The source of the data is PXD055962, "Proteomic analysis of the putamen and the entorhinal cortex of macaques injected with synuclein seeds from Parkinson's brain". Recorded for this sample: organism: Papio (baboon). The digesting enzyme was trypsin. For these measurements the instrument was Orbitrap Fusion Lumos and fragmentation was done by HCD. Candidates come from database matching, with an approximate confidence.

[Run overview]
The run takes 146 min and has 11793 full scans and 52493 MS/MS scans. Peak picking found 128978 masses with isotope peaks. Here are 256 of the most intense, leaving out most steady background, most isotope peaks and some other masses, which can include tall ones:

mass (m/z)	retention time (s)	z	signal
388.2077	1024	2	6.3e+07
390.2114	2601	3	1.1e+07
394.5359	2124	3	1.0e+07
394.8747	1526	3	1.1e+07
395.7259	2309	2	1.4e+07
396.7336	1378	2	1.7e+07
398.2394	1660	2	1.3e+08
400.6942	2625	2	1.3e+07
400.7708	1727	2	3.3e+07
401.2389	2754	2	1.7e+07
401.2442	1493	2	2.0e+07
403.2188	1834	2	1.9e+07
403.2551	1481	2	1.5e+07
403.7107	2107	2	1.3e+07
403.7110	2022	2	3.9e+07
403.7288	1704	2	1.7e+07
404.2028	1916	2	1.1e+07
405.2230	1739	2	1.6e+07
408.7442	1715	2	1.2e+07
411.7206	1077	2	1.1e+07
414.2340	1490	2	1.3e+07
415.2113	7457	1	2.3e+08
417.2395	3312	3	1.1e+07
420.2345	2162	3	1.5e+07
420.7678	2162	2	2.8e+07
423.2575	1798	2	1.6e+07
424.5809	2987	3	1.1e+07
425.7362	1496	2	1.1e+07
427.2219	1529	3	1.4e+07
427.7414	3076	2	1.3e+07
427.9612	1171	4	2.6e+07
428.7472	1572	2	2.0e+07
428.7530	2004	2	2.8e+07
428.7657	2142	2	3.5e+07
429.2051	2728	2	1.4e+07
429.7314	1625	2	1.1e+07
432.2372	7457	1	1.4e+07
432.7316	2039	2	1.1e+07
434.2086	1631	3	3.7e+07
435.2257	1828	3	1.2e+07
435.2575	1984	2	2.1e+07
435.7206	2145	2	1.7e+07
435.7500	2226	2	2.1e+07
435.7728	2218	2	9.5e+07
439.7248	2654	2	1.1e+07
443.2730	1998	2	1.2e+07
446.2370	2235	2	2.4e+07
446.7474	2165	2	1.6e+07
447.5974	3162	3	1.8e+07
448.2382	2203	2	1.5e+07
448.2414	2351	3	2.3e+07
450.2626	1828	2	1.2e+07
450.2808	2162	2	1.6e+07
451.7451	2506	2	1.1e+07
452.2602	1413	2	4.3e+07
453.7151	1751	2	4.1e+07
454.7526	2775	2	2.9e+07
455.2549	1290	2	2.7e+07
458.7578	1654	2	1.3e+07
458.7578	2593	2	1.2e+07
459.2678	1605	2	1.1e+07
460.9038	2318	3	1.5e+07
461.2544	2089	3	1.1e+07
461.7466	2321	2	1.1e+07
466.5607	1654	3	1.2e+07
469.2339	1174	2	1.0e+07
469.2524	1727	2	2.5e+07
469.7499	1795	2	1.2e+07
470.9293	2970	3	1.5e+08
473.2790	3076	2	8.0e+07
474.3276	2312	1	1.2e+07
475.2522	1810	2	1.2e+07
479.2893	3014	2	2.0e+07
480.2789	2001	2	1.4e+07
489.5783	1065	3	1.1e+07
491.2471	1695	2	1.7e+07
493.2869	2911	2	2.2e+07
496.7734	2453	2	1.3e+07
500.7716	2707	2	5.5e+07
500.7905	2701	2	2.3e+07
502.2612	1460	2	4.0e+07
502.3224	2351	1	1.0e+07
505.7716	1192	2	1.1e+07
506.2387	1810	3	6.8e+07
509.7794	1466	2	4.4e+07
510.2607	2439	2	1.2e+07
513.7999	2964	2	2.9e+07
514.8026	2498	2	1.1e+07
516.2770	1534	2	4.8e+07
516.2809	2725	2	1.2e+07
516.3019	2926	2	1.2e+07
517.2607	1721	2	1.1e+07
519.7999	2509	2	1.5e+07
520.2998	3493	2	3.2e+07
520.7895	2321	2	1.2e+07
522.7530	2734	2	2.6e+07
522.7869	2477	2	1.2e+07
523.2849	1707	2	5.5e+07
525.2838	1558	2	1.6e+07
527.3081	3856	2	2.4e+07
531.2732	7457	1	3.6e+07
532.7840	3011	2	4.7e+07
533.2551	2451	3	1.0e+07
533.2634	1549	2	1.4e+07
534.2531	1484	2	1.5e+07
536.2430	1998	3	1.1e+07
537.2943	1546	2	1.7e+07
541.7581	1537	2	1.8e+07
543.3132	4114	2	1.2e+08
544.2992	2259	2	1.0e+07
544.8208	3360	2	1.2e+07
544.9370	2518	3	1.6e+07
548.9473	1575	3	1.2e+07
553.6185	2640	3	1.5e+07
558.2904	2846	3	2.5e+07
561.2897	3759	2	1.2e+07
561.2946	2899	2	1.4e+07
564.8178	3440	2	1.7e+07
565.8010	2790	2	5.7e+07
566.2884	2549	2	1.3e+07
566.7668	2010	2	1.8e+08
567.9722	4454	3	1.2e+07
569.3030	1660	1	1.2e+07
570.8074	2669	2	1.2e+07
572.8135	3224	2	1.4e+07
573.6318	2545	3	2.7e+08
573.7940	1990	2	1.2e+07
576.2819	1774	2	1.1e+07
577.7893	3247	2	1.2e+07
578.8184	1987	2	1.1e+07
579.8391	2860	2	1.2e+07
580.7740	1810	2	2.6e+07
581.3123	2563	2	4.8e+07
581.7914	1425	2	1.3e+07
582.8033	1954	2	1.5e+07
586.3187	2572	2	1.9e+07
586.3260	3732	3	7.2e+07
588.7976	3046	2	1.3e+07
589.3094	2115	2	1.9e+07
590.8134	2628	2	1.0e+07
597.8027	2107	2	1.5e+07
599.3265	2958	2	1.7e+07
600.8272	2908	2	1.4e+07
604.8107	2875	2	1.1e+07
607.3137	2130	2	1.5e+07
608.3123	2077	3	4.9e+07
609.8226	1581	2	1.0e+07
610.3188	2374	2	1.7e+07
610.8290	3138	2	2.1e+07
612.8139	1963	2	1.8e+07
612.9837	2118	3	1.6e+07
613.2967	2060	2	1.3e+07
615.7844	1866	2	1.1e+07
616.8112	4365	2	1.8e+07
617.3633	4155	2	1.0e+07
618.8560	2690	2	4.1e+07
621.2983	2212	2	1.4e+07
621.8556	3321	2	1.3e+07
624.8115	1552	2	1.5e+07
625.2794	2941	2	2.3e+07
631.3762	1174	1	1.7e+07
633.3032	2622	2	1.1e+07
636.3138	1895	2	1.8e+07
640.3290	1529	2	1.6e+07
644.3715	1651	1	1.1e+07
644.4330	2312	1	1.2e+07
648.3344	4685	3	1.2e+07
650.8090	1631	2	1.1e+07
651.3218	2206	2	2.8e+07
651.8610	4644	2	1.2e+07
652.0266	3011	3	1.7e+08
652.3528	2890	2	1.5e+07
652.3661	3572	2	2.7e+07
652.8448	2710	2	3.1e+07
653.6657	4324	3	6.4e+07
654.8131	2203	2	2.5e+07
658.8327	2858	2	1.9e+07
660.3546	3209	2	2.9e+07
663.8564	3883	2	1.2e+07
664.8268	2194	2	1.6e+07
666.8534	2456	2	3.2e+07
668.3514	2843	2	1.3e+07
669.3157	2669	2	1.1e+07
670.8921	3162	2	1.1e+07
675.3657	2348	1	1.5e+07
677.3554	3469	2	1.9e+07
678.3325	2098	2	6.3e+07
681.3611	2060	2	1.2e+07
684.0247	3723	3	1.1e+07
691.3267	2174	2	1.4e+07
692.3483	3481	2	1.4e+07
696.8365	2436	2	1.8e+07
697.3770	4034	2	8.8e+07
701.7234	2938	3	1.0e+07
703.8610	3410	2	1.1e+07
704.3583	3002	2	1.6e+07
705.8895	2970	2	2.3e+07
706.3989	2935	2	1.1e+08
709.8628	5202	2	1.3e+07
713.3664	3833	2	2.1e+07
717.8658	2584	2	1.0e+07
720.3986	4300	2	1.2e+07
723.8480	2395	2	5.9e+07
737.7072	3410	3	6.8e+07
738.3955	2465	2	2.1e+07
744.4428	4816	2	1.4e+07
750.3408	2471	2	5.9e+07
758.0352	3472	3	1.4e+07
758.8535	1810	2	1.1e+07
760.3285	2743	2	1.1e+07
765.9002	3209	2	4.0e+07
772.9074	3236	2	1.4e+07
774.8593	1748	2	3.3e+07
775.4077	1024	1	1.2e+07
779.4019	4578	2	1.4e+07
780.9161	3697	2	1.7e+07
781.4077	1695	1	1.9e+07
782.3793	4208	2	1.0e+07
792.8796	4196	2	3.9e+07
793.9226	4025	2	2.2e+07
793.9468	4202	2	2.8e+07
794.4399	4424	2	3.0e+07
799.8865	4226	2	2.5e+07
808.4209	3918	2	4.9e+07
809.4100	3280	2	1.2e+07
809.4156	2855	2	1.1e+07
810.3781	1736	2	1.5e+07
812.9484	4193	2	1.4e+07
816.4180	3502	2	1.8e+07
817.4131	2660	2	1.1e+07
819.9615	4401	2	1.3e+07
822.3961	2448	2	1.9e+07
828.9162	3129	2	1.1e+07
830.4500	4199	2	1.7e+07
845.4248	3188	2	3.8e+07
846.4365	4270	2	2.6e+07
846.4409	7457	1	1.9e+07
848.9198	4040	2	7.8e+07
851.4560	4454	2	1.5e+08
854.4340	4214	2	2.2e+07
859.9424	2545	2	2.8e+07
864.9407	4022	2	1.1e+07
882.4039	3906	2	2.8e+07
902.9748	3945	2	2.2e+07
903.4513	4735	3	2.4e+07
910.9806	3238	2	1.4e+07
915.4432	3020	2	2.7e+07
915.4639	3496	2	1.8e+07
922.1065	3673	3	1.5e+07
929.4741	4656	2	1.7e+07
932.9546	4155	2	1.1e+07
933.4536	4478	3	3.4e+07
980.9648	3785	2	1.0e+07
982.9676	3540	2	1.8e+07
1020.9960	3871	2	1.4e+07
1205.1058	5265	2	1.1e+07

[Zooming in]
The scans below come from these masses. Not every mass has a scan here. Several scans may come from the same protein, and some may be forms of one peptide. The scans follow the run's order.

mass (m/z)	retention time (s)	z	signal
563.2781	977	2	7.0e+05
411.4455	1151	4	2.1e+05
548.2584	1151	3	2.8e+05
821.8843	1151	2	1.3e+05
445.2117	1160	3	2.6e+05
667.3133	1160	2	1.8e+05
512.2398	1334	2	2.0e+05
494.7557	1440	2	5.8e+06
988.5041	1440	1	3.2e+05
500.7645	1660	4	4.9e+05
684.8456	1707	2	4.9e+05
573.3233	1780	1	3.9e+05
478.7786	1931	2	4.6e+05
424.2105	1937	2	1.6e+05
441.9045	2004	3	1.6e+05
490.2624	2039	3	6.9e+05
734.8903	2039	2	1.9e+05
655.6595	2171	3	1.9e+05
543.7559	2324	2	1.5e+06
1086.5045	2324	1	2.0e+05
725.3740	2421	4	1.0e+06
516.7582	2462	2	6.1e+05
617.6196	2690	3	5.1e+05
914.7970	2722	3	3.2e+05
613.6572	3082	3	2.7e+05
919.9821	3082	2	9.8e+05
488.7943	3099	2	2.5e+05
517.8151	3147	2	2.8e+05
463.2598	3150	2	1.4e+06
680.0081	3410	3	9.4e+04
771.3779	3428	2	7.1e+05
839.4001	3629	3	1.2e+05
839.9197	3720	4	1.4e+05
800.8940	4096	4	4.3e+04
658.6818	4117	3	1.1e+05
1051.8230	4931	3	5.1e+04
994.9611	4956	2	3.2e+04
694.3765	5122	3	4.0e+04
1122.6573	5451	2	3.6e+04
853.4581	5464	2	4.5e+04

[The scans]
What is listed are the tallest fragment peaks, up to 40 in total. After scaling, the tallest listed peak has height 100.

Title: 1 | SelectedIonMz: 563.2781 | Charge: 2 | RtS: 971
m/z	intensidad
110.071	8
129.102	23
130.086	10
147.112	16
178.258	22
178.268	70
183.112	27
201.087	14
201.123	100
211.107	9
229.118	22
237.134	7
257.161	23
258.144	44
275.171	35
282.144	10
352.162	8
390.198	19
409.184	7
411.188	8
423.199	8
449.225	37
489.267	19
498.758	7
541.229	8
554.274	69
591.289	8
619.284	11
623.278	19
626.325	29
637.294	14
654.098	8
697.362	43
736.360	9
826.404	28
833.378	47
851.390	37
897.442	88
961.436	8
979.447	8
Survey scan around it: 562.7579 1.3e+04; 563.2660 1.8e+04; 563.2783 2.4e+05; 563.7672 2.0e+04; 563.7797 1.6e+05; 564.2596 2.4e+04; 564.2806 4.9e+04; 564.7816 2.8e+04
Peaks accounted for: 201.123 [a2], 897.442 [y8], 554.274 [parent-H2O²⁺], 833.378 [b8-H2O], 258.144 [y2-NH3], 697.362 [y6], 449.225 [y8²⁺], 851.390 [b8], 275.171 [y2], 626.325 [y5], 826.404 [y7], 129.102 [y1-H2O], 257.161 [y2-H2O], 229.118 [b2], 390.198 [y3], 489.267 [y4], 147.112 [y1], 201.087 [internal AE], 637.294 [b6], 619.284 [b6-H2O], 282.144 [b3-H2O], 130.086 [y1-NH3], 736.360 [b7], 211.107 [b2-H2O], 110.071 [H immonium], 961.436 [b9-H2O], 411.188 [b4-H2O], 423.199 [internal AHVD], 352.162 [internal HVD], 979.447 [b9], 498.758 [y9²⁺], 409.184 [internal AEAH], 237.134 [internal HV]
Likeliest peptide: EVAEAHVDQK
P(correct): 99%

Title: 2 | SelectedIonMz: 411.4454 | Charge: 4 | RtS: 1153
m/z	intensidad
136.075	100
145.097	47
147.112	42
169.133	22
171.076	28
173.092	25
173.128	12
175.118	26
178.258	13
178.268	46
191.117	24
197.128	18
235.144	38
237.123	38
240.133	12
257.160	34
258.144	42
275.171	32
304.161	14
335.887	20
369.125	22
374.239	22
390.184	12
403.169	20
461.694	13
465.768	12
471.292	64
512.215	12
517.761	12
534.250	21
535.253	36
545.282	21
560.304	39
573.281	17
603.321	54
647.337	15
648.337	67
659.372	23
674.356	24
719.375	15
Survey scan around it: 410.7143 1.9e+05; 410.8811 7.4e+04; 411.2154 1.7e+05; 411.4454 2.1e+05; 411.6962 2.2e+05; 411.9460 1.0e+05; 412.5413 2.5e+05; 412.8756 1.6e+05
Peaks accounted for: 136.075 [Y immonium], 471.292 [y4], 147.112 [y1], 258.144 [y2-NH3], 257.160 [y2-H2O], 275.171 [y2], 374.239 [y3], 573.281 [y10-NH3²⁺], 461.694 [b8-H2O²⁺], 517.761 [y9²⁺], 512.215 [b9-H2O²⁺]
Likeliest peptide: ESTYQGHHTMPVQK
P(correct): 90%

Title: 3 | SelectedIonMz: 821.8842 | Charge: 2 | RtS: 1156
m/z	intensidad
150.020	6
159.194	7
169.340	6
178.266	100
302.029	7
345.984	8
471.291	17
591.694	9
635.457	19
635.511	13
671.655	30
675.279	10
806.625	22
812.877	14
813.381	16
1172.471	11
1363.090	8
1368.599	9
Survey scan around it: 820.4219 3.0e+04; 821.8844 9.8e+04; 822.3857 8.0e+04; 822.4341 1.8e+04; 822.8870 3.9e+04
Peaks accounted for: 471.291 [y4], 813.381 [parent-NH3²⁺], 812.877 [parent-H2O²⁺], 1172.471 [b10], 1368.599 [b12]
Likeliest peptide: ESTYQGHHTMPVQK
P(correct): 60%

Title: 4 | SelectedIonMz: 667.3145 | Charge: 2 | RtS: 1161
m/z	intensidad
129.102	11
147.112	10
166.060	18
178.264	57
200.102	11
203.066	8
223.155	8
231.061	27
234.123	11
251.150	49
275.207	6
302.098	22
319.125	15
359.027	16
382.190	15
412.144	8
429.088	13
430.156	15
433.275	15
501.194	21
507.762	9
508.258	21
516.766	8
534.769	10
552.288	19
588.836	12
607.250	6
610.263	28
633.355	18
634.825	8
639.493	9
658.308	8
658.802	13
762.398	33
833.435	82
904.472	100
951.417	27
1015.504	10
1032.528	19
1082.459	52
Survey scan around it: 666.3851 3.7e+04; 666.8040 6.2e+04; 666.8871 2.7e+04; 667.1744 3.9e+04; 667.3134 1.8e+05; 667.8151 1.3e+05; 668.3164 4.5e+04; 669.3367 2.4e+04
Peaks accounted for: 904.472 [y9], 833.435 [y8], 762.398 [y7], 231.061 [b2], 302.098 [b3], 501.194 [b5], 508.258 [y10-NH3²⁺], 1032.528 [y10], 552.288 [y11²⁺], 633.355 [y6], 430.156 [b4], 433.275 [y4], 658.802 [parent-NH3²⁺], 129.102 [y1-H2O], 200.102 [internal AQ], 1015.504 [y10-NH3], 147.112 [y1], 507.762 [y10-H2O²⁺], 203.066 [a2], 412.144 [b4-H2O], 516.766 [y10²⁺], 658.308 [parent-H2O²⁺], 275.207 [y2]
Likeliest peptide: DDAQAAEAEASKK
P(correct): 99%

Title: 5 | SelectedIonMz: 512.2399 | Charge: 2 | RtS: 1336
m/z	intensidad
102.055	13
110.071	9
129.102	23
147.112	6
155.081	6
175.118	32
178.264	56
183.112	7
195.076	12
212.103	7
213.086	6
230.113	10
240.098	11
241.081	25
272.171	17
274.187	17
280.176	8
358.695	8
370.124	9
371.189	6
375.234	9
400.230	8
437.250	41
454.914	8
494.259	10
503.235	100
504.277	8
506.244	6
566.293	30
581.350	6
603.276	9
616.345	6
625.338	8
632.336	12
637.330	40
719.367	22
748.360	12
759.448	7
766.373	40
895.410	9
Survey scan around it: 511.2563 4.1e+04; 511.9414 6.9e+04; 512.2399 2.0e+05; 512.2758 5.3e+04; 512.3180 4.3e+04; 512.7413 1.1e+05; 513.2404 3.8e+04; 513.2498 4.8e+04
Peaks accounted for: 503.235 [parent-H2O²⁺], 437.250 [y3], 766.373 [y6], 637.330 [y5], 175.118 [y1], 566.293 [y4], 241.081 [b2-NH3], 274.187 [y2], 102.055 [E immonium], 748.360 [y6-H2O], 240.098 [b2-H2O], 230.113 [a2], 370.124 [b3-NH3], 895.410 [y7]
Likeliest peptide: QEEAEYVR
P(correct): 99%

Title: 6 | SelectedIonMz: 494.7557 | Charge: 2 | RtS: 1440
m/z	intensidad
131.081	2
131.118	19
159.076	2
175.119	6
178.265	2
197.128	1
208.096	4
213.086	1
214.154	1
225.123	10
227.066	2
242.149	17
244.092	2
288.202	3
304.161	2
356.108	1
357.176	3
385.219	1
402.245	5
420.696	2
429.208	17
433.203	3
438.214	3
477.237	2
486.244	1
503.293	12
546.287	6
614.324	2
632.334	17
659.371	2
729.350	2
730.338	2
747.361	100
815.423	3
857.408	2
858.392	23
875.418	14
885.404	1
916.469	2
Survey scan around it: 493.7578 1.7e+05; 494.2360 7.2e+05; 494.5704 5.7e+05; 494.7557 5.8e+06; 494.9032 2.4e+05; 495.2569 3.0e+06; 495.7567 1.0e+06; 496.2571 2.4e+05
Peaks accounted for: 747.361 [y6], 858.392 [y7-NH3], 429.208 [y7-H2O²⁺], 632.334 [y5], 242.149 [b2], 875.418 [y7], 503.293 [y4], 225.123 [b2-NH3], 175.119 [y1], 402.245 [y3], 438.214 [y7²⁺], 288.202 [y2], 357.176 [b3], 729.350 [y6-H2O], 244.092 [internal QD], 614.324 [y5-H2O], 857.408 [y7-H2O], 730.338 [y6-NH3], 214.154 [a2], 385.219 [y3-NH3], 486.244 [parent-NH3²⁺]
Likeliest peptide: LQDETNLR
P(correct): 99%

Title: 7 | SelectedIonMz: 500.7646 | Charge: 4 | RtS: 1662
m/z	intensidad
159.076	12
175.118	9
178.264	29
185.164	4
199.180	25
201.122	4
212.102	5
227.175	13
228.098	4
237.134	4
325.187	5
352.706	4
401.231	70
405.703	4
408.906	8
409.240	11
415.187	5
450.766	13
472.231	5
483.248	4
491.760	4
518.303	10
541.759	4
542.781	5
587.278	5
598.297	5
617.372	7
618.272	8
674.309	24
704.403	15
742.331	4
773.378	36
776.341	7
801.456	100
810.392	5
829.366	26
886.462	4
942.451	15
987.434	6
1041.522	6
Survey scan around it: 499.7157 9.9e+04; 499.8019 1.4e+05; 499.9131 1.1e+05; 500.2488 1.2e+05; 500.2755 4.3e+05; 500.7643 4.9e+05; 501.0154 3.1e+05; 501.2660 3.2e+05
Peaks accounted for: 801.456 [y7], 401.231 [y7²⁺], 704.403 [y6], 450.766 [y8²⁺], 159.076 [b2], 409.240 [y11³⁺ 13C], 518.303 [y4], 175.118 [y1], 408.906 [y11³⁺], 776.341 [b8], 617.372 [y5], 987.434 [b10], 325.187 [internal PNL], 212.102 [internal PN], 201.122 [internal VT], 228.098 [b3-H2O], 352.706 [y6²⁺], 541.759 [b11-H2O²⁺]
Likeliest peptide: GTSGTKEDPNLVPSVTNKR
P(correct): 99%

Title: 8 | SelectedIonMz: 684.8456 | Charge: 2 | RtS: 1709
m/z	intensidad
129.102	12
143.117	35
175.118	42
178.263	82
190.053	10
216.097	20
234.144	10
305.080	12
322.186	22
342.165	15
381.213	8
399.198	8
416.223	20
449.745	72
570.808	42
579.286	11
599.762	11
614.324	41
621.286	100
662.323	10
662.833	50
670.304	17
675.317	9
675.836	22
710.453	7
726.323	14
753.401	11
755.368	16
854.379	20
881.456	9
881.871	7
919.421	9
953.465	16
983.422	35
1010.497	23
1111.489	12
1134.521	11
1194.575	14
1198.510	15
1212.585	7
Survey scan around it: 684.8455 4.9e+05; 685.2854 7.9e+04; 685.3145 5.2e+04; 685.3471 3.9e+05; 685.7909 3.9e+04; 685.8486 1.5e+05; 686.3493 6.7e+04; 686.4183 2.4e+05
Peaks accounted for: 449.745 [y8²⁺], 175.118 [y1], 570.808 [y10²⁺], 614.324 [y6], 1010.497 [y9-NH3], 675.836 [parent-H2O²⁺], 416.223 [y4], 953.465 [b8], 755.368 [b6], 342.165 [b3], 1194.575 [b11], 753.401 [y7-NH3], 881.456 [y8-NH3], 399.198 [y4-NH3]
Likeliest peptide: [+42.0106]-GEIEQRPTPGSR
P(correct): 99%

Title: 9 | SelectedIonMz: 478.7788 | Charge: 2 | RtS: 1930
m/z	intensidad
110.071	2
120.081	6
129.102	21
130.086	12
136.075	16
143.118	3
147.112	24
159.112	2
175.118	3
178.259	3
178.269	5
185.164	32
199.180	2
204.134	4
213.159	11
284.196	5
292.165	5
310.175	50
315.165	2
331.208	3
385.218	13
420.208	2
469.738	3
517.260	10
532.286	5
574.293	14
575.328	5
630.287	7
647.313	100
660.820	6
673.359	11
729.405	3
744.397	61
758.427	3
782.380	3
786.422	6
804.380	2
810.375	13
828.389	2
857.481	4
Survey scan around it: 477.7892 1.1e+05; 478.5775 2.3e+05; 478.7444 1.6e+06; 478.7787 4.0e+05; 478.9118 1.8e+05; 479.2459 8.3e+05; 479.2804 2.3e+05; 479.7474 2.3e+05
Peaks accounted for: 744.397 [y7], 185.164 [a2], 574.293 [y5], 673.359 [y6], 213.159 [b2], 284.196 [b3], 857.481 [y8], 175.118 [y1], 331.208 [y3]
Likeliest peptide: VIAVNEVGR
P(correct): 99%
Another precursor seems to contribute: RLDFDYK (2+, m/z 478.74): 147.112 [y1], 310.175 [y2], 385.218 [b3], 532.286 [b4], 647.313 [b5], 810.375 [b6]

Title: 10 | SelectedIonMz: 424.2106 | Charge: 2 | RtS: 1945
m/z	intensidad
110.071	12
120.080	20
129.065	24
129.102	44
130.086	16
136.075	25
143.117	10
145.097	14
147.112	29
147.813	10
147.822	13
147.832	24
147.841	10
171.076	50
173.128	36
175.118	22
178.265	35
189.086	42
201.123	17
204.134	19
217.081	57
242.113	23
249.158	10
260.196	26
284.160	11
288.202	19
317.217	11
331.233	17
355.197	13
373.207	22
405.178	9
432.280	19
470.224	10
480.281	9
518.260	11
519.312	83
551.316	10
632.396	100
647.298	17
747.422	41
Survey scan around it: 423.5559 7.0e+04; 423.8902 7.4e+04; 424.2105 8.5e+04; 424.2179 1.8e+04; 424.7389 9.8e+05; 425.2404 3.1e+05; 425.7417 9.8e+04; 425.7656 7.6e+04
Peaks accounted for: 217.081 [b2], 129.102 [y1-H2O], 189.086 [a2], 147.112 [y1], 204.134 [y2], 130.086 [y1-NH3], 518.260 [y5]
Likeliest peptide: TDLGEQGK
P(correct): 80%
Another precursor seems to contribute: TDISTALK (2+, m/z 424.74): 260.196 [y2], 331.233 [y3], 432.280 [y4], 519.312 [y5], 632.396 [y6], 747.422 [y7]

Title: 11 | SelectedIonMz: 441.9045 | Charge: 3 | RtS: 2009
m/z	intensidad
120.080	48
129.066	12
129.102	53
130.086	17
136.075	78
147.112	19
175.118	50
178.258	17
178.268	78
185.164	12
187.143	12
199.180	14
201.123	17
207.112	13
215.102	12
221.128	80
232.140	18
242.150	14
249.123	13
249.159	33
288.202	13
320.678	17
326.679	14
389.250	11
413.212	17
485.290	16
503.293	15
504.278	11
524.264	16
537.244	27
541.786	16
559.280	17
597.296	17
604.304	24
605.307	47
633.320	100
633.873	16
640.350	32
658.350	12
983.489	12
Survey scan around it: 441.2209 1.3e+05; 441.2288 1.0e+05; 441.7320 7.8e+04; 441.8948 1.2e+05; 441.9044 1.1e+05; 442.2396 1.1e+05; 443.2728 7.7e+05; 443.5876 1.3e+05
Peaks accounted for: 175.118 [y1], 640.350 [y5], 597.296 [y10-NH3²⁺], 320.678 [y5²⁺], 541.786 [y9²⁺], 503.293 [y4], 242.150 [b2], 983.489 [y8]
Likeliest peptide: LQVDEVHQLSR
P(correct): 99%

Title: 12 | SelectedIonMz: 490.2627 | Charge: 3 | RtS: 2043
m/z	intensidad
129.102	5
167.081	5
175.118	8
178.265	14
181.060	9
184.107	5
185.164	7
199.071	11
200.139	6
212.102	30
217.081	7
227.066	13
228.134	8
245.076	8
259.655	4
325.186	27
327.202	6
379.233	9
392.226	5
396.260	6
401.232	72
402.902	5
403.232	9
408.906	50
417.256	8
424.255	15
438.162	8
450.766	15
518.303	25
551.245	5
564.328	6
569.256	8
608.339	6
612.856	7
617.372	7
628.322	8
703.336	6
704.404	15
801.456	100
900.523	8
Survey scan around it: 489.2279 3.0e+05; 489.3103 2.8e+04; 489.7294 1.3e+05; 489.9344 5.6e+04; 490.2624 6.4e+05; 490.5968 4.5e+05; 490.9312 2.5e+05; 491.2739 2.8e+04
Relative to scan 7, the neutral mass is about 531.26 Da lighter. Shared peaks include scan 7's y1, y4, y5, y6, y7, y7²⁺, y8²⁺ and y11³⁺. Shifted by that mass: that scan's b8 to 245.076 (b2 here).
Peaks accounted for: 801.456 [y7], 401.232 [y7²⁺], 408.906 [y11³⁺], 212.102 [internal PN], 325.186 [internal PNL], 518.303 [y4], 424.255 [internal PNLV], 450.766 [y8²⁺], 704.404 [y6], 227.066 [b2-H2O], 900.523 [y8], 417.256 [y3], 228.134 [internal NL], 245.076 [b2], 438.162 [b4-H2O], 569.256 [b5], 175.118 [y1], 612.856 [y11²⁺], 617.372 [y5], 217.081 [a2], 564.328 [y10²⁺], 200.139 [internal NL-CO], 327.202 [internal NLV], 608.339 [internal PNLVPS], 184.107 [internal PN-CO], 392.226 [y7-H2O²⁺], 551.245 [b5-H2O], 259.655 [y4²⁺]
Likeliest peptide: EDPNLVPSVTNKR
P(correct): 99%

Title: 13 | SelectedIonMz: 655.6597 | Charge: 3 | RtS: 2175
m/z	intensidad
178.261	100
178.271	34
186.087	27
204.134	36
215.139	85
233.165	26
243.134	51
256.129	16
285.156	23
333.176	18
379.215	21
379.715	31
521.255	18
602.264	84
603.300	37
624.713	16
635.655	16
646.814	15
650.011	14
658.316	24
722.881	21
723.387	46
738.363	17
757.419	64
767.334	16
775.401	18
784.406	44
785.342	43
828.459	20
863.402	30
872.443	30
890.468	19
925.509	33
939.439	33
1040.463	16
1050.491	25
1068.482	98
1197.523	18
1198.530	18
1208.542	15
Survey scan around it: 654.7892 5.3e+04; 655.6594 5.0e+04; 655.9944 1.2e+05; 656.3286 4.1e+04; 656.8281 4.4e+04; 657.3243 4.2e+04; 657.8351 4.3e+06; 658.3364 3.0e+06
Peaks accounted for: 757.419 [y7], 785.342 [b7], 925.509 [y9], 379.215 [y7²⁺], 828.459 [y8], 1040.463 [b10], 767.334 [b7-H2O], 256.129 [internal PAS]
Likeliest peptide: EESRDPAPASPAPSGVEIR
P(correct): 60%

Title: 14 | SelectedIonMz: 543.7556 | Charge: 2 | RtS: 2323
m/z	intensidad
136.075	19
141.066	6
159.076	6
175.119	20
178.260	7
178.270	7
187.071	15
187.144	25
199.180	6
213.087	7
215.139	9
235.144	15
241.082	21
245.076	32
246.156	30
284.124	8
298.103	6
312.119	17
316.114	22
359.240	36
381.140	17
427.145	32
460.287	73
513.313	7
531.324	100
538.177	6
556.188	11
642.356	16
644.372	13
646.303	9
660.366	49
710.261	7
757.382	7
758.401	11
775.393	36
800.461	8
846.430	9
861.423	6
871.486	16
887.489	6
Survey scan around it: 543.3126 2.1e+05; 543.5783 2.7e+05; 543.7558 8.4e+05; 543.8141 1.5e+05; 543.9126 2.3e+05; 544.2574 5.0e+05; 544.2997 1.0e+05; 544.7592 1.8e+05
Peaks accounted for: 531.324 [y5], 460.287 [y4], 660.366 [y6], 775.393 [y7], 359.240 [y3], 427.145 [b4], 245.076 [internal DE], 246.156 [y2], 187.144 [internal TL-CO], 316.114 [internal EAD], 241.082 [b2], 175.119 [y1], 312.119 [b3], 642.356 [y6-H2O], 187.071 [internal AD], 556.188 [b5], 215.139 [internal TL], 846.430 [y8], 284.124 [a3], 513.313 [y5-H2O], 213.087 [a2], 757.382 [y7-H2O], 710.261 [b7-H2O], 298.103 [internal EAD-H2O], 538.177 [b5-H2O], 159.076 [internal AD-CO]
Likeliest peptide: [-17.0265]-QEADEATLAR
P(correct): 99%

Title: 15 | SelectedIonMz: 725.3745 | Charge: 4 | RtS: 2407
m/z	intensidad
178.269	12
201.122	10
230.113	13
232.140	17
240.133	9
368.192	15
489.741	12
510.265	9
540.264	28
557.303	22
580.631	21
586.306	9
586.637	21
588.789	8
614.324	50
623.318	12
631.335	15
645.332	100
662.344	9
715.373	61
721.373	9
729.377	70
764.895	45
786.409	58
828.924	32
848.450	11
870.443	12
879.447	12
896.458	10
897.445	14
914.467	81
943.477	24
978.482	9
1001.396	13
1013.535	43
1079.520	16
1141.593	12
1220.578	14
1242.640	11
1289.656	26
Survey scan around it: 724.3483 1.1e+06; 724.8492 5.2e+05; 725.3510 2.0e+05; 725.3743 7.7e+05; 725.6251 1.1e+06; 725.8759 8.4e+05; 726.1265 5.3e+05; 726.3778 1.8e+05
Peaks accounted for: 645.332 [b12²⁺], 914.467 [y9], 729.377 [b14²⁺], 715.373 [y7], 786.409 [y8], 614.324 [y6], 764.895 [b15²⁺], 1013.535 [y10], 828.924 [b16²⁺], 540.264 [b10²⁺], 1289.656 [b12], 943.477 [b18²⁺], 557.303 [y5], 586.637 [b17³⁺], 232.140 [y2], 1079.520 [b10], 368.192 [internal PAAQ], 897.445 [y9-NH3], 230.113 [internal QT], 1141.593 [y11], 870.443 [b17-H2O²⁺], 879.447 [b17²⁺], 489.741 [b9²⁺], 1242.640 [y12], 896.458 [y9-H2O], 721.373 [b7], 978.482 [b9], 240.133 [internal PAA], 662.344 [b19³⁺], 510.265 [b15³⁺], 588.789 [b11²⁺]
Likeliest peptide: RAEGLGHEQTPLPAAQTQVQATGPEVGR
P(correct): 99%

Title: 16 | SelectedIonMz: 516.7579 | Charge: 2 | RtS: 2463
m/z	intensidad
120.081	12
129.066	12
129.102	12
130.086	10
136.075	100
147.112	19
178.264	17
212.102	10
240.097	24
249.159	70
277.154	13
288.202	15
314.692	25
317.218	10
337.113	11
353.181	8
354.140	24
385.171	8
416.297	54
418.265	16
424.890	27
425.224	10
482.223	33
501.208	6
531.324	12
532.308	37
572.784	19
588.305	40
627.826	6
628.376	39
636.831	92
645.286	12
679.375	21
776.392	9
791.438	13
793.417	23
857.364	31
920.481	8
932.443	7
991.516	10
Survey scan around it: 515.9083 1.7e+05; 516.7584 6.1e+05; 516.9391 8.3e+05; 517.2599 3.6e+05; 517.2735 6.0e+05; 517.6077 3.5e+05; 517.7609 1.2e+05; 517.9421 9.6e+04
Peaks accounted for: 532.308 [y5], 354.140 [b3], 240.097 [b2], 793.417 [y7], 679.375 [y6], 147.112 [y1], 418.265 [y4], 120.081 [F immonium], 129.102 [y1-H2O], 337.113 [b3-NH3], 317.218 [y3], 130.086 [y1-NH3], 212.102 [a2], 776.392 [y7-NH3], 501.208 [b4]
Likeliest peptide: [-17.0265]-QQNFNTGIK
P(correct): 99%

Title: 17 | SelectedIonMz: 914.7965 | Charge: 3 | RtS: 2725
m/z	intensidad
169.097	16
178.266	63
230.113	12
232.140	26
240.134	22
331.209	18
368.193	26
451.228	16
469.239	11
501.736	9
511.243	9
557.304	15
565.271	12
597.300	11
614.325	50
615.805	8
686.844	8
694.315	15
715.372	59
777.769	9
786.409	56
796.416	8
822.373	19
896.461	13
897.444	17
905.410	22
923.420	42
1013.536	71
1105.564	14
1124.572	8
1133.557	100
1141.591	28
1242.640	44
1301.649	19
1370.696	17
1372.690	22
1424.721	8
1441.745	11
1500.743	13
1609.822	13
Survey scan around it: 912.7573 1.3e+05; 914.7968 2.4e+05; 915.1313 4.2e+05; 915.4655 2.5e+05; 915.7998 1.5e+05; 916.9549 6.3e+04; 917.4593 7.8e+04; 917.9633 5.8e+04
Relative to scan 15, the neutral mass is about 156.10 Da lighter. Shared peaks include that scan's y2, y5, y6, y7, y8, y10, y11 and y12. Moved by the same mass, divided by the ion's charge: scan 15's b7 to 565.271 (b6 here), b9 to 822.373 (b8 here), b10 to 923.420 (b9 here), b12 to 1133.557 (b11 here), b15²⁺ to 686.844 (b14²⁺ here).
Peaks accounted for: 1133.557 [b11], 1013.536 [y10], 715.372 [y7], 786.409 [y8], 614.325 [y6], 1242.640 [y12], 923.420 [b9], 1141.591 [y11], 368.193 [internal PAAQ], 232.140 [y2], 1372.690 [b14], 240.134 [internal PAA], 905.410 [b9-H2O], 822.373 [b8], 1301.649 [b13], 331.209 [y3], 897.444 [y9-NH3], 1370.696 [y13], 169.097 [internal PA], 694.315 [b7], 557.304 [y5], 1105.564 [a11], 896.461 [y9-H2O], 1609.822 [y16], 1500.743 [b15], 565.271 [b6], 230.113 [a3], 597.300 [y6-NH3], 1441.745 [y14], 469.239 [internal PAAQT], 501.736 [b10-H2O²⁺], 1424.721 [y14-NH3], 686.844 [b14²⁺], 796.416 [y16-H2O²⁺], 615.805 [b12²⁺], 1124.572 [y11-NH3]
Likeliest peptide: AEGLGHEQTPLPAAQTQVQATGPEVGR
P(correct): 99%

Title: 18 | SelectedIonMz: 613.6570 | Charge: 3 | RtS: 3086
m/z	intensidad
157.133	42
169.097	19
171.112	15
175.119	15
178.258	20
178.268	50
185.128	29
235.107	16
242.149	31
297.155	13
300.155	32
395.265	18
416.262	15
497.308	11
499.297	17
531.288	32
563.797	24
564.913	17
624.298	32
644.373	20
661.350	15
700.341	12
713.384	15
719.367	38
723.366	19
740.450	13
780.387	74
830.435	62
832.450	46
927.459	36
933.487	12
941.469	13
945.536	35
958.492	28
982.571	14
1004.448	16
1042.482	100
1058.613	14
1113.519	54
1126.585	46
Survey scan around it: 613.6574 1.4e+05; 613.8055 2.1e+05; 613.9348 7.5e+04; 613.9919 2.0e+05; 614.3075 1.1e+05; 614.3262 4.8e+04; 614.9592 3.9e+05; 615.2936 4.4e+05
Peaks accounted for: 830.435 [y8], 1126.585 [y11], 300.155 [internal GEL], 531.288 [y5], 242.149 [b3], 958.492 [y9], 563.797 [y11²⁺], 644.373 [y6], 171.112 [b2], 713.384 [b7], 416.262 [y4], 175.119 [y1], 297.155 [internal QPA], 941.469 [y9-NH3]
Likeliest peptide: AVAIETQPAQGELDAVAR
P(correct): 99%
Another precursor seems to contribute: APILIATDVASR (2+, m/z 613.86): 169.097 [b2], 395.265 [b4], 719.367 [y7], 832.450 [y8], 945.536 [y9], 1058.613 [y10]

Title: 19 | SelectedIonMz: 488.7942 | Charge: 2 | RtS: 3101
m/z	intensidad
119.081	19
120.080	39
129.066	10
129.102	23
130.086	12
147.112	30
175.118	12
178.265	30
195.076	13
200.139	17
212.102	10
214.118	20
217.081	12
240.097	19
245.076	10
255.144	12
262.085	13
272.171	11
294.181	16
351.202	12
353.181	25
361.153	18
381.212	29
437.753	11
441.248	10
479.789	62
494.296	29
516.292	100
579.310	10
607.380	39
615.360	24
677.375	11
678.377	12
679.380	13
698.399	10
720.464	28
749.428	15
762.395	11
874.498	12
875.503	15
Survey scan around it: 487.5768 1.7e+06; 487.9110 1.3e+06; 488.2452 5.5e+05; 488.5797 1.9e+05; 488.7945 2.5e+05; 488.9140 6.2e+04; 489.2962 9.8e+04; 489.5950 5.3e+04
Peaks accounted for: 479.789 [parent-H2O²⁺], 120.080 [F immonium], 607.380 [y5], 147.112 [y1], 381.212 [y3], 494.296 [y4], 720.464 [y6], 353.181 [b3-NH3], 129.102 [y1-H2O], 240.097 [b2-NH3], 294.181 [y2], 130.086 [y1-NH3]
Likeliest peptide: QQILLSFK
P(correct): 99%

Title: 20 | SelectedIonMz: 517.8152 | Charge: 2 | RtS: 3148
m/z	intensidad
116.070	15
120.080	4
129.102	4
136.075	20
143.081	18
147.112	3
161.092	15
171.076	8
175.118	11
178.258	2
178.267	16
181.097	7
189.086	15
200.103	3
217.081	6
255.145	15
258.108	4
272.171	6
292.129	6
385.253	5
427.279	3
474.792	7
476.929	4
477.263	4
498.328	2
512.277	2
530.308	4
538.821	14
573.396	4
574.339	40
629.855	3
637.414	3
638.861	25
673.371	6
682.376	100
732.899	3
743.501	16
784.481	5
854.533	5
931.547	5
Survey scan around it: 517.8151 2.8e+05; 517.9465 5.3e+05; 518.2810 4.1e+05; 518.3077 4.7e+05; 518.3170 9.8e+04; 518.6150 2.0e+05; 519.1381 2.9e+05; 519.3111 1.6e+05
Peaks accounted for: 136.075 [Y immonium], 743.501 [y7], 292.129 [b2], 854.533 [y8-NH3], 129.102 [y1-H2O], 573.396 [y5], 147.112 [y1], 427.279 [y8-H2O²⁺]
Likeliest peptide: YQGLTILVK
P(correct): 90%

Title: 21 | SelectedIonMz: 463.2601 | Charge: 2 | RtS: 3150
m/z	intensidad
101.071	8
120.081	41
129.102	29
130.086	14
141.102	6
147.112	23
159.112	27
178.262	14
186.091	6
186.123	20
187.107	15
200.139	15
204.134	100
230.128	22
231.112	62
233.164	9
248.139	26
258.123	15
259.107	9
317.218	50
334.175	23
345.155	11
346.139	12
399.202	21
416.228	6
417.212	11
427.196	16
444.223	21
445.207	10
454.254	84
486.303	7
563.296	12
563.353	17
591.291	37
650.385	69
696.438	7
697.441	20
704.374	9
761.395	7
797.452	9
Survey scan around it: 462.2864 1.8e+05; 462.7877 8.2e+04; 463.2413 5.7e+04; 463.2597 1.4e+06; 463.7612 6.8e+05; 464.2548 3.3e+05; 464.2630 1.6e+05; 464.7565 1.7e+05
Peaks accounted for: 204.134 [y2], 454.254 [parent-H2O²⁺], 650.385 [y6], 317.218 [y3], 120.081 [F immonium], 591.291 [b5-H2O], 129.102 [y1-H2O], 248.139 [a2], 147.112 [y1], 334.175 [internal FSV], 444.223 [b4-H2O], 186.123 [y2-H2O], 563.353 [y5], 258.123 [b2-H2O], 187.107 [y2-NH3], 130.086 [y1-NH3], 346.139 [b3-NH3], 345.155 [b3-H2O], 445.207 [b4-NH3], 704.374 [b6-H2O], 797.452 [y7], 259.107 [b2-NH3], 101.071 [a1], 761.395 [b7-H2O]
Likeliest peptide: QFSVFLGK
P(correct): 99%

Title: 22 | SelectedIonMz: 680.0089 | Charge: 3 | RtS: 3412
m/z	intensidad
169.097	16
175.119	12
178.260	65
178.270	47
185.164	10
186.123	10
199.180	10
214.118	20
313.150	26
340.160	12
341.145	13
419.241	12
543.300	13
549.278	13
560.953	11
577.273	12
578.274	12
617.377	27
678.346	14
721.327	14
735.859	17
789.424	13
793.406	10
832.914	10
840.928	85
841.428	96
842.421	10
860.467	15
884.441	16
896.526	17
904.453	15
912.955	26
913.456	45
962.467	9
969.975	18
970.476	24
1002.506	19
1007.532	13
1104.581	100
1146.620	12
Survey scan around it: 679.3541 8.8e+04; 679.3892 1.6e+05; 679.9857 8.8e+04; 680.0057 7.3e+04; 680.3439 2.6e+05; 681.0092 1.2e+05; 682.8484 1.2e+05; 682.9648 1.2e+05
Peaks accounted for: 1104.581 [y10], 841.428 [y15²⁺ 13C], 840.928 [y15²⁺], 913.456 [y17²⁺ 13C], 617.377 [y5], 912.955 [y17²⁺], 970.476 [y18²⁺ 13C], 214.118 [b2], 969.975 [y18²⁺], 735.859 [y13²⁺], 884.441 [y16²⁺], 860.467 [y8], 678.346 [y12²⁺], 1007.532 [y9], 341.145 [b4-NH3], 789.424 [y7], 175.119 [y1], 340.160 [b4-H2O], 419.241 [y3], 577.273 [internal PIDNH], 186.123 [a2]
Likeliest peptide: VNGSPIDNHPFAGDVVFPR
P(correct): 99%

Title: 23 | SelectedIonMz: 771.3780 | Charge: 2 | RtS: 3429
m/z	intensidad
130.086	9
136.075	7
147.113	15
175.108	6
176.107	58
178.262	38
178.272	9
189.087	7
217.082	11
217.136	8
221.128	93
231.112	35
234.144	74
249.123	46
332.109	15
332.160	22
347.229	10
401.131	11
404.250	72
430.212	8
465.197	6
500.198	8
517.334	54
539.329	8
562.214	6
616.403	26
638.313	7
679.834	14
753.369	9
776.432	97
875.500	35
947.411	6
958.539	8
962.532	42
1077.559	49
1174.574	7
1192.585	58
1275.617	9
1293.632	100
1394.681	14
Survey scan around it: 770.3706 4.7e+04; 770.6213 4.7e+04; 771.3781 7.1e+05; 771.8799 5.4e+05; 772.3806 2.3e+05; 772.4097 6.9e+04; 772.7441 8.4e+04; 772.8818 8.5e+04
Peaks accounted for: 1293.632 [y12], 776.432 [y7], 221.128 [a2], 234.144 [y2], 404.250 [y4], 1192.585 [y11], 517.334 [y5], 1077.559 [y10], 249.123 [b2], 962.532 [y9], 231.112 [b2-H2O], 875.500 [y8], 616.403 [y6], 332.160 [b3-H2O], 332.109 [internal TDD], 147.113 [y1], 1394.681 [y13], 217.082 [internal TD], 347.229 [y3], 1275.617 [y12-H2O], 130.086 [y1-NH3], 430.212 [internal C[+57.0215]VLG], 638.313 [y12-H2O²⁺], 1174.574 [y11-H2O], 189.087 [internal TD-CO], 562.214 [b5-H2O], 465.197 [b4]
Likeliest peptide: FTTDDSVC[+57.0215]VLGISK
P(correct): 99%

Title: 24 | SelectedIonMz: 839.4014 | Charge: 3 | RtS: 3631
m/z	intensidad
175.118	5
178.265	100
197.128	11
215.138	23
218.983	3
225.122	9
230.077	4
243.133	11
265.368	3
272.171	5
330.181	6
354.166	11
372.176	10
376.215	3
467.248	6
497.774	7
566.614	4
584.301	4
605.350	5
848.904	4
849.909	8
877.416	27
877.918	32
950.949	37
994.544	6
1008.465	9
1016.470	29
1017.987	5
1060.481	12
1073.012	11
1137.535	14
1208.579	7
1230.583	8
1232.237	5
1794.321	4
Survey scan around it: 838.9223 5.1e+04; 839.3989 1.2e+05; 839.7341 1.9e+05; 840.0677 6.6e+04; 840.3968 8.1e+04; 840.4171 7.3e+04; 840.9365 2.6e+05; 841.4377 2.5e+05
Peaks accounted for: 950.949 [y17²⁺], 877.918 [y16²⁺ 13C], 1016.470 [y18²⁺], 877.416 [y16²⁺], 215.138 [a2], 1137.535 [y20²⁺], 1073.012 [y19²⁺], 243.133 [b2], 354.166 [b3-H2O], 372.176 [b3], 225.122 [b2-H2O], 497.774 [y9²⁺], 467.248 [b4-H2O], 994.544 [y9], 605.350 [y5-NH3], 175.118 [y1], 272.171 [y2], 848.904 [y15²⁺]
Likeliest peptide: ELELMFGC[+57.0215]QVE[+14.0157]GDAAETPPRPR
P(correct): 20%
Competing matches: ELELMFGC[+57.0215]QVEGD[+14.0157]AAETPPRPR (confidence 20%)
Too few site-determining ions to place the modification firmly.

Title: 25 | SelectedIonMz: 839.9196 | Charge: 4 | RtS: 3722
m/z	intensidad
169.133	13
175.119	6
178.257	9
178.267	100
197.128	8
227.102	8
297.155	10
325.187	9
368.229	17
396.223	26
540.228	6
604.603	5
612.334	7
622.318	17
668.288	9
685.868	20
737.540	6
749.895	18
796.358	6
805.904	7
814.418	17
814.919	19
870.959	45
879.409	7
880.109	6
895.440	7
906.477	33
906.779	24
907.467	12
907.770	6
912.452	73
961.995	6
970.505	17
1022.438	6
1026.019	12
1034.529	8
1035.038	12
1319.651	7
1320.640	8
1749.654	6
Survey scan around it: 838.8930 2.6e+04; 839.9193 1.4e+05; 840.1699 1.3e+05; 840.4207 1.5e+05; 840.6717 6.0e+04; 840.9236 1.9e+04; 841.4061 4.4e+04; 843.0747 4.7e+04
Peaks accounted for: 912.452 [y25³⁺], 870.959 [y16²⁺], 906.477 [y17²⁺], 396.223 [b5], 685.868 [y13²⁺], 814.919 [y15²⁺ 13C], 749.895 [y14²⁺], 814.418 [y15²⁺], 622.318 [b7], 970.505 [y18²⁺], 368.229 [a5], 169.133 [internal PV-CO], 1035.038 [y19²⁺ 13C], 1026.019 [y19-NH3²⁺], 297.155 [b4], 325.187 [internal GAPV], 668.288 [internal PPSEEQ], 1034.529 [y19²⁺], 227.102 [internal PE], 197.128 [internal PV], 612.334 [y12²⁺], 1319.651 [y24²⁺], 805.904 [y15-NH3²⁺], 175.119 [y1], 961.995 [y18-NH3²⁺], 540.228 [internal PPSEE], 880.109 [y24³⁺]
Likeliest peptide: AGAPVPEPPSEEQQQALEQFASAAAHSTPVRR
P(correct): 90%

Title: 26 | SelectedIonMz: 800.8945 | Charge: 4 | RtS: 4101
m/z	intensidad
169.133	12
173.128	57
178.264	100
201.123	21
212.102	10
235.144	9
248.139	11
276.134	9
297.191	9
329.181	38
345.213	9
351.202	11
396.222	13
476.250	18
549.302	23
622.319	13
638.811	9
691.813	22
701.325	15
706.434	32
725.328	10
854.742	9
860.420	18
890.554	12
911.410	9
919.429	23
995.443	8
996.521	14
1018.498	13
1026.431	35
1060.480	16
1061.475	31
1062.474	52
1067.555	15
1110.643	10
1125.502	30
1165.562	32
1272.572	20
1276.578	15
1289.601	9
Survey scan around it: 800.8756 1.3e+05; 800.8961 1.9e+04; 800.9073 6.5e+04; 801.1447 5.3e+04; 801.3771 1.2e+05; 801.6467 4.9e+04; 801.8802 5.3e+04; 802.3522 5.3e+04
Against scan 25, this peptide measures about 156.10 Da lighter. Shared peaks include that scan's b5 and b7. Moved by the same mass, divided by the ion's charge: that scan's y25³⁺ to 860.420 (y24³⁺ here).
Peaks accounted for: 1272.572 [b13-NH3], 860.420 [y24³⁺], 1067.555 [y11], 996.521 [y10], 622.319 [b7], 396.222 [b5], 1289.601 [b13]
Likeliest peptide: AGAPVPEPPSEEQQQALEQFASAAAHSTPVR
P(correct): 60%

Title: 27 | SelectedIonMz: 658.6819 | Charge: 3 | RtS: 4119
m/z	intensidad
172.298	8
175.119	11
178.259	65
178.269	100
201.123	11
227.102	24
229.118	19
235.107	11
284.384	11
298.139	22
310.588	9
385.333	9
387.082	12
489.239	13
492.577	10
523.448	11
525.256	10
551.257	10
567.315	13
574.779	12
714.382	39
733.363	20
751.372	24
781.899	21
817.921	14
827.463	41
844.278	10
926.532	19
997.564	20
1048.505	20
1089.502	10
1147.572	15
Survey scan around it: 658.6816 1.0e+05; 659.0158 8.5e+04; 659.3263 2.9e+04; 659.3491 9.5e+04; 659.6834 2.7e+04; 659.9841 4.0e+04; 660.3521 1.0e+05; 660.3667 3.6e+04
Peaks accounted for: 827.463 [y7], 714.382 [y6], 751.372 [b7], 298.139 [internal PEA], 733.363 [b7-H2O], 1048.505 [b10], 997.564 [y9], 926.532 [y8], 1147.572 [b11], 567.315 [y5], 489.239 [b9²⁺], 551.257 [b5]
Likeliest peptide: LHNGELSPEAVLFTYVGK
P(correct): 90%

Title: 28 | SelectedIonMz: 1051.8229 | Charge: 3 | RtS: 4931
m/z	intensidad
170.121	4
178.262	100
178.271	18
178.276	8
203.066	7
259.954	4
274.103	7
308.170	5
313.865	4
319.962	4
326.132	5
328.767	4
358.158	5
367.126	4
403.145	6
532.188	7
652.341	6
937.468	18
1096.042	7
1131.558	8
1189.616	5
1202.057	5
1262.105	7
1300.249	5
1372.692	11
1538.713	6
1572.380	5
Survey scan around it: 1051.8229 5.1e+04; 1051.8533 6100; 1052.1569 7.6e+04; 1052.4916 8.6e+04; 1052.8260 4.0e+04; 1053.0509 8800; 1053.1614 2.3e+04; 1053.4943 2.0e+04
Peaks accounted for: 937.468 [y10], 1372.692 [y14], 532.188 [b5], 274.103 [b3], 203.066 [b2], 1262.105 [y24²⁺], 652.341 [y7], 403.145 [b4], 358.158 [internal EEV], 308.170 [internal GLH]
Likeliest peptide: SDAEEVDFAGWLC[+57.0215]STIGLHQPSTPTHAAGV
P(correct): 90%

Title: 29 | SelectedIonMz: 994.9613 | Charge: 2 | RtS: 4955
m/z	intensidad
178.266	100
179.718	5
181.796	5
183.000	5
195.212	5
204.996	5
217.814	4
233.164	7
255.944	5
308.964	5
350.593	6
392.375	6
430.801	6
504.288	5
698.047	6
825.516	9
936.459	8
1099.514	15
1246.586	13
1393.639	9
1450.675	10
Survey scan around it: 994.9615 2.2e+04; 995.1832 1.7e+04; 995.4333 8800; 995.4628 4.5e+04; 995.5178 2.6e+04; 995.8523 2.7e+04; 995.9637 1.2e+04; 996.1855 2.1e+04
Peaks accounted for: 1099.514 [y9], 1246.586 [y10], 1450.675 [y12], 1393.639 [y11], 936.459 [y8], 233.164 [a2]
Likeliest peptide: FLDYGFFYFNGSEVQR
P(correct): 90%

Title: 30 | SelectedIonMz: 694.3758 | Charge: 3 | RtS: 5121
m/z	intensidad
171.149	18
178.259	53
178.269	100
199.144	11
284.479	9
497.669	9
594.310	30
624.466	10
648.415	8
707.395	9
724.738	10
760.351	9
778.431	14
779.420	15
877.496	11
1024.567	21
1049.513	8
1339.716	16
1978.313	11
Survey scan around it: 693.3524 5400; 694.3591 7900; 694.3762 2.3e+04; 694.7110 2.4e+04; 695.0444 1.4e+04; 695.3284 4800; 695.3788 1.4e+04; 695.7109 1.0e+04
Peaks accounted for: 594.310 [y5], 1024.567 [y9], 171.149 [a2], 1339.716 [y12], 778.431 [y7], 199.144 [b2], 877.496 [y8], 707.395 [y6]
Likeliest peptide: VVDPLAFTDVFVALGPQHR
P(correct): 90%

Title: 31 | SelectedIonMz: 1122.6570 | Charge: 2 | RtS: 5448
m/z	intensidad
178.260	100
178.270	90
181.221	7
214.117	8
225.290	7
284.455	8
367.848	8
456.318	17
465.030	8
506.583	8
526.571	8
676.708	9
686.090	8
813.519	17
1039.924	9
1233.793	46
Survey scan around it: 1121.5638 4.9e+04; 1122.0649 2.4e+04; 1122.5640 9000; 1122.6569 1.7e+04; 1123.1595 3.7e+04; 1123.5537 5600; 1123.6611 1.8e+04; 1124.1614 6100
Peaks accounted for: 1233.793 [y11], 456.318 [y4], 813.519 [y7], 214.117 [b2]
Likeliest peptide: NVLNSQNLQPPIIPLFPVIK
P(correct): 60%

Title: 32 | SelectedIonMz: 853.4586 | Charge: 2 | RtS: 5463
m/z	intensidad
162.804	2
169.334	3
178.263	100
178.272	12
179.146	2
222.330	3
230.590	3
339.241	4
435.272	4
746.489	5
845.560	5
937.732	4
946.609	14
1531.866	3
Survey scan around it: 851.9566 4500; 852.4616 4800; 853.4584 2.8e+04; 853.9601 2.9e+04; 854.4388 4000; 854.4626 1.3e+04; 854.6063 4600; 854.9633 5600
Peaks accounted for: 946.609 [y8], 746.489 [y6], 845.560 [y7], 435.272 [y3]
Likeliest peptide: DAGSSDNITVIVVFLR
P(correct): 90%

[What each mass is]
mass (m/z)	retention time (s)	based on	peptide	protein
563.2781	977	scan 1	EVAEAHVDQK	GATD3
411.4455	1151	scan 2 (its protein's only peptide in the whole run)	ESTYQGHHTMPVQK	COX3 (rests on one peptide)
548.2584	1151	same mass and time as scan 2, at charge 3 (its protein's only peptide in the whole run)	ESTYQGHHTMPVQK	COX3 (rests on one peptide)
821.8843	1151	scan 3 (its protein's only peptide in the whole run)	ESTYQGHHTMPVQK (uncertain)	COX3, if the peptide is right (rests on one peptide)
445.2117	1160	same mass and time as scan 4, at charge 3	DDAQAAEAEASKK	GAP43
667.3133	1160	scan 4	DDAQAAEAEASKK	GAP43
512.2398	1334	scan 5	QEEAEYVR	CRK
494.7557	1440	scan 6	LQDETNLR	GFAP
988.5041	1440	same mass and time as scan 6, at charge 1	LQDETNLR	GFAP
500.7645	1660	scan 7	GTSGTKEDPNLVPSVTNKR	Cytochrome c oxidase subunit 5B, mitochondrial (A0A096NGT5)
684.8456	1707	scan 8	[+42.0106]-GEIEQRPTPGSR	FARP1
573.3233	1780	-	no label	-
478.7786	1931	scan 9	VIAVNEVGR	CHL1
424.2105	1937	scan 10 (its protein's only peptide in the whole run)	TDLGEQGK (uncertain)	GAB1, if the peptide is right (rests on one peptide)
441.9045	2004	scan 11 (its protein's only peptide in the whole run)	LQVDEVHQLSR	DIABLO (rests on one peptide)
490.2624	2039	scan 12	EDPNLVPSVTNKR	Cytochrome c oxidase subunit 5B, mitochondrial (A0A096NGT5)
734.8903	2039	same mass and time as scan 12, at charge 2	EDPNLVPSVTNKR	Cytochrome c oxidase subunit 5B, mitochondrial (A0A096NGT5)
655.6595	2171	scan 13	EESRDPAPASPAPSGVEIR (uncertain)	DPYSL3, if the peptide is right
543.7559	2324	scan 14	[-17.0265]-QEADEATLAR	GFAP
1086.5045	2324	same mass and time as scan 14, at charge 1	[-17.0265]-QEADEATLAR	GFAP
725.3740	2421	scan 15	RAEGLGHEQTPLPAAQTQVQATGPEVGR	MAP6
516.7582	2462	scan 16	[-17.0265]-QQNFNTGIK	SPTAN1
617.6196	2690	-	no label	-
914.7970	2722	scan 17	AEGLGHEQTPLPAAQTQVQATGPEVGR	MAP6
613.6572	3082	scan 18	AVAIETQPAQGELDAVAR	MAP6
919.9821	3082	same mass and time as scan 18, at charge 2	AVAIETQPAQGELDAVAR	MAP6
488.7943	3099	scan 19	QQILLSFK	ANXA11
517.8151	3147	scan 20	YQGLTILVK	GRIN1
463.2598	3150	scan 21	QFSVFLGK	Glutathione S-transferase (A0A096N2L3)
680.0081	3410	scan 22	VNGSPIDNHPFAGDVVFPR	CHL1
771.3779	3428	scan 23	FTTDDSVC[+57.0215]VLGISK	PFKP
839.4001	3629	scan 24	ELELMFGC[+57.0215]QVE[+14.0157]GDAAETPPRPR (only a guess)	MAP2K1, if the peptide is right
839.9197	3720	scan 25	AGAPVPEPPSEEQQQALEQFASAAAHSTPVRR	EPB41L3
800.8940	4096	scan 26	AGAPVPEPPSEEQQQALEQFASAAAHSTPVR (uncertain)	EPB41L3, if the peptide is right
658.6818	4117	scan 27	LHNGELSPEAVLFTYVGK	FAAH
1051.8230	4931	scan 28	SDAEEVDFAGWLC[+57.0215]STIGLHQPSTPTHAAGV	MAP2K1
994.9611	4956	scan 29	FLDYGFFYFNGSEVQR	SYNJ1
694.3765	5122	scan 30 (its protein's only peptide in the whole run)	VVDPLAFTDVFVALGPQHR	HAPLN4 (rests on one peptide)
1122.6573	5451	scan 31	NVLNSQNLQPPIIPLFPVIK (uncertain)	RAPGEF2, if the peptide is right
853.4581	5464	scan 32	DAGSSDNITVIVVFLR	PPM1E

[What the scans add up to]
- Scans 6 and 14: 2 peptides of Glial fibrillary acidic protein (GFAP, A0A2I3NFW1, Papio anubis). These scans cover residues 155-162 and 174-183 of its 505 residues.
- Scans 7 and 12: 2 peptides of Cytochrome c oxidase subunit 5B, mitochondrial (A0A096NGT5, Papio anubis). These scans cover residues 69-87 of its 129 residues.
- Scans 9 and 22: 2 peptides of Neural cell adhesion molecule L1-like protein (CHL1, A0A096N2A7, Papio anubis). These scans cover residues 382-400 and 702-710 of its 1225 residues.
- Scans 15, 17 and 18: 3 peptides of Microtubule associated protein 6 (MAP6, A0A8I5NZJ8, Papio anubis). These scans cover residues 65-82 and 251-278 of its 792 residues.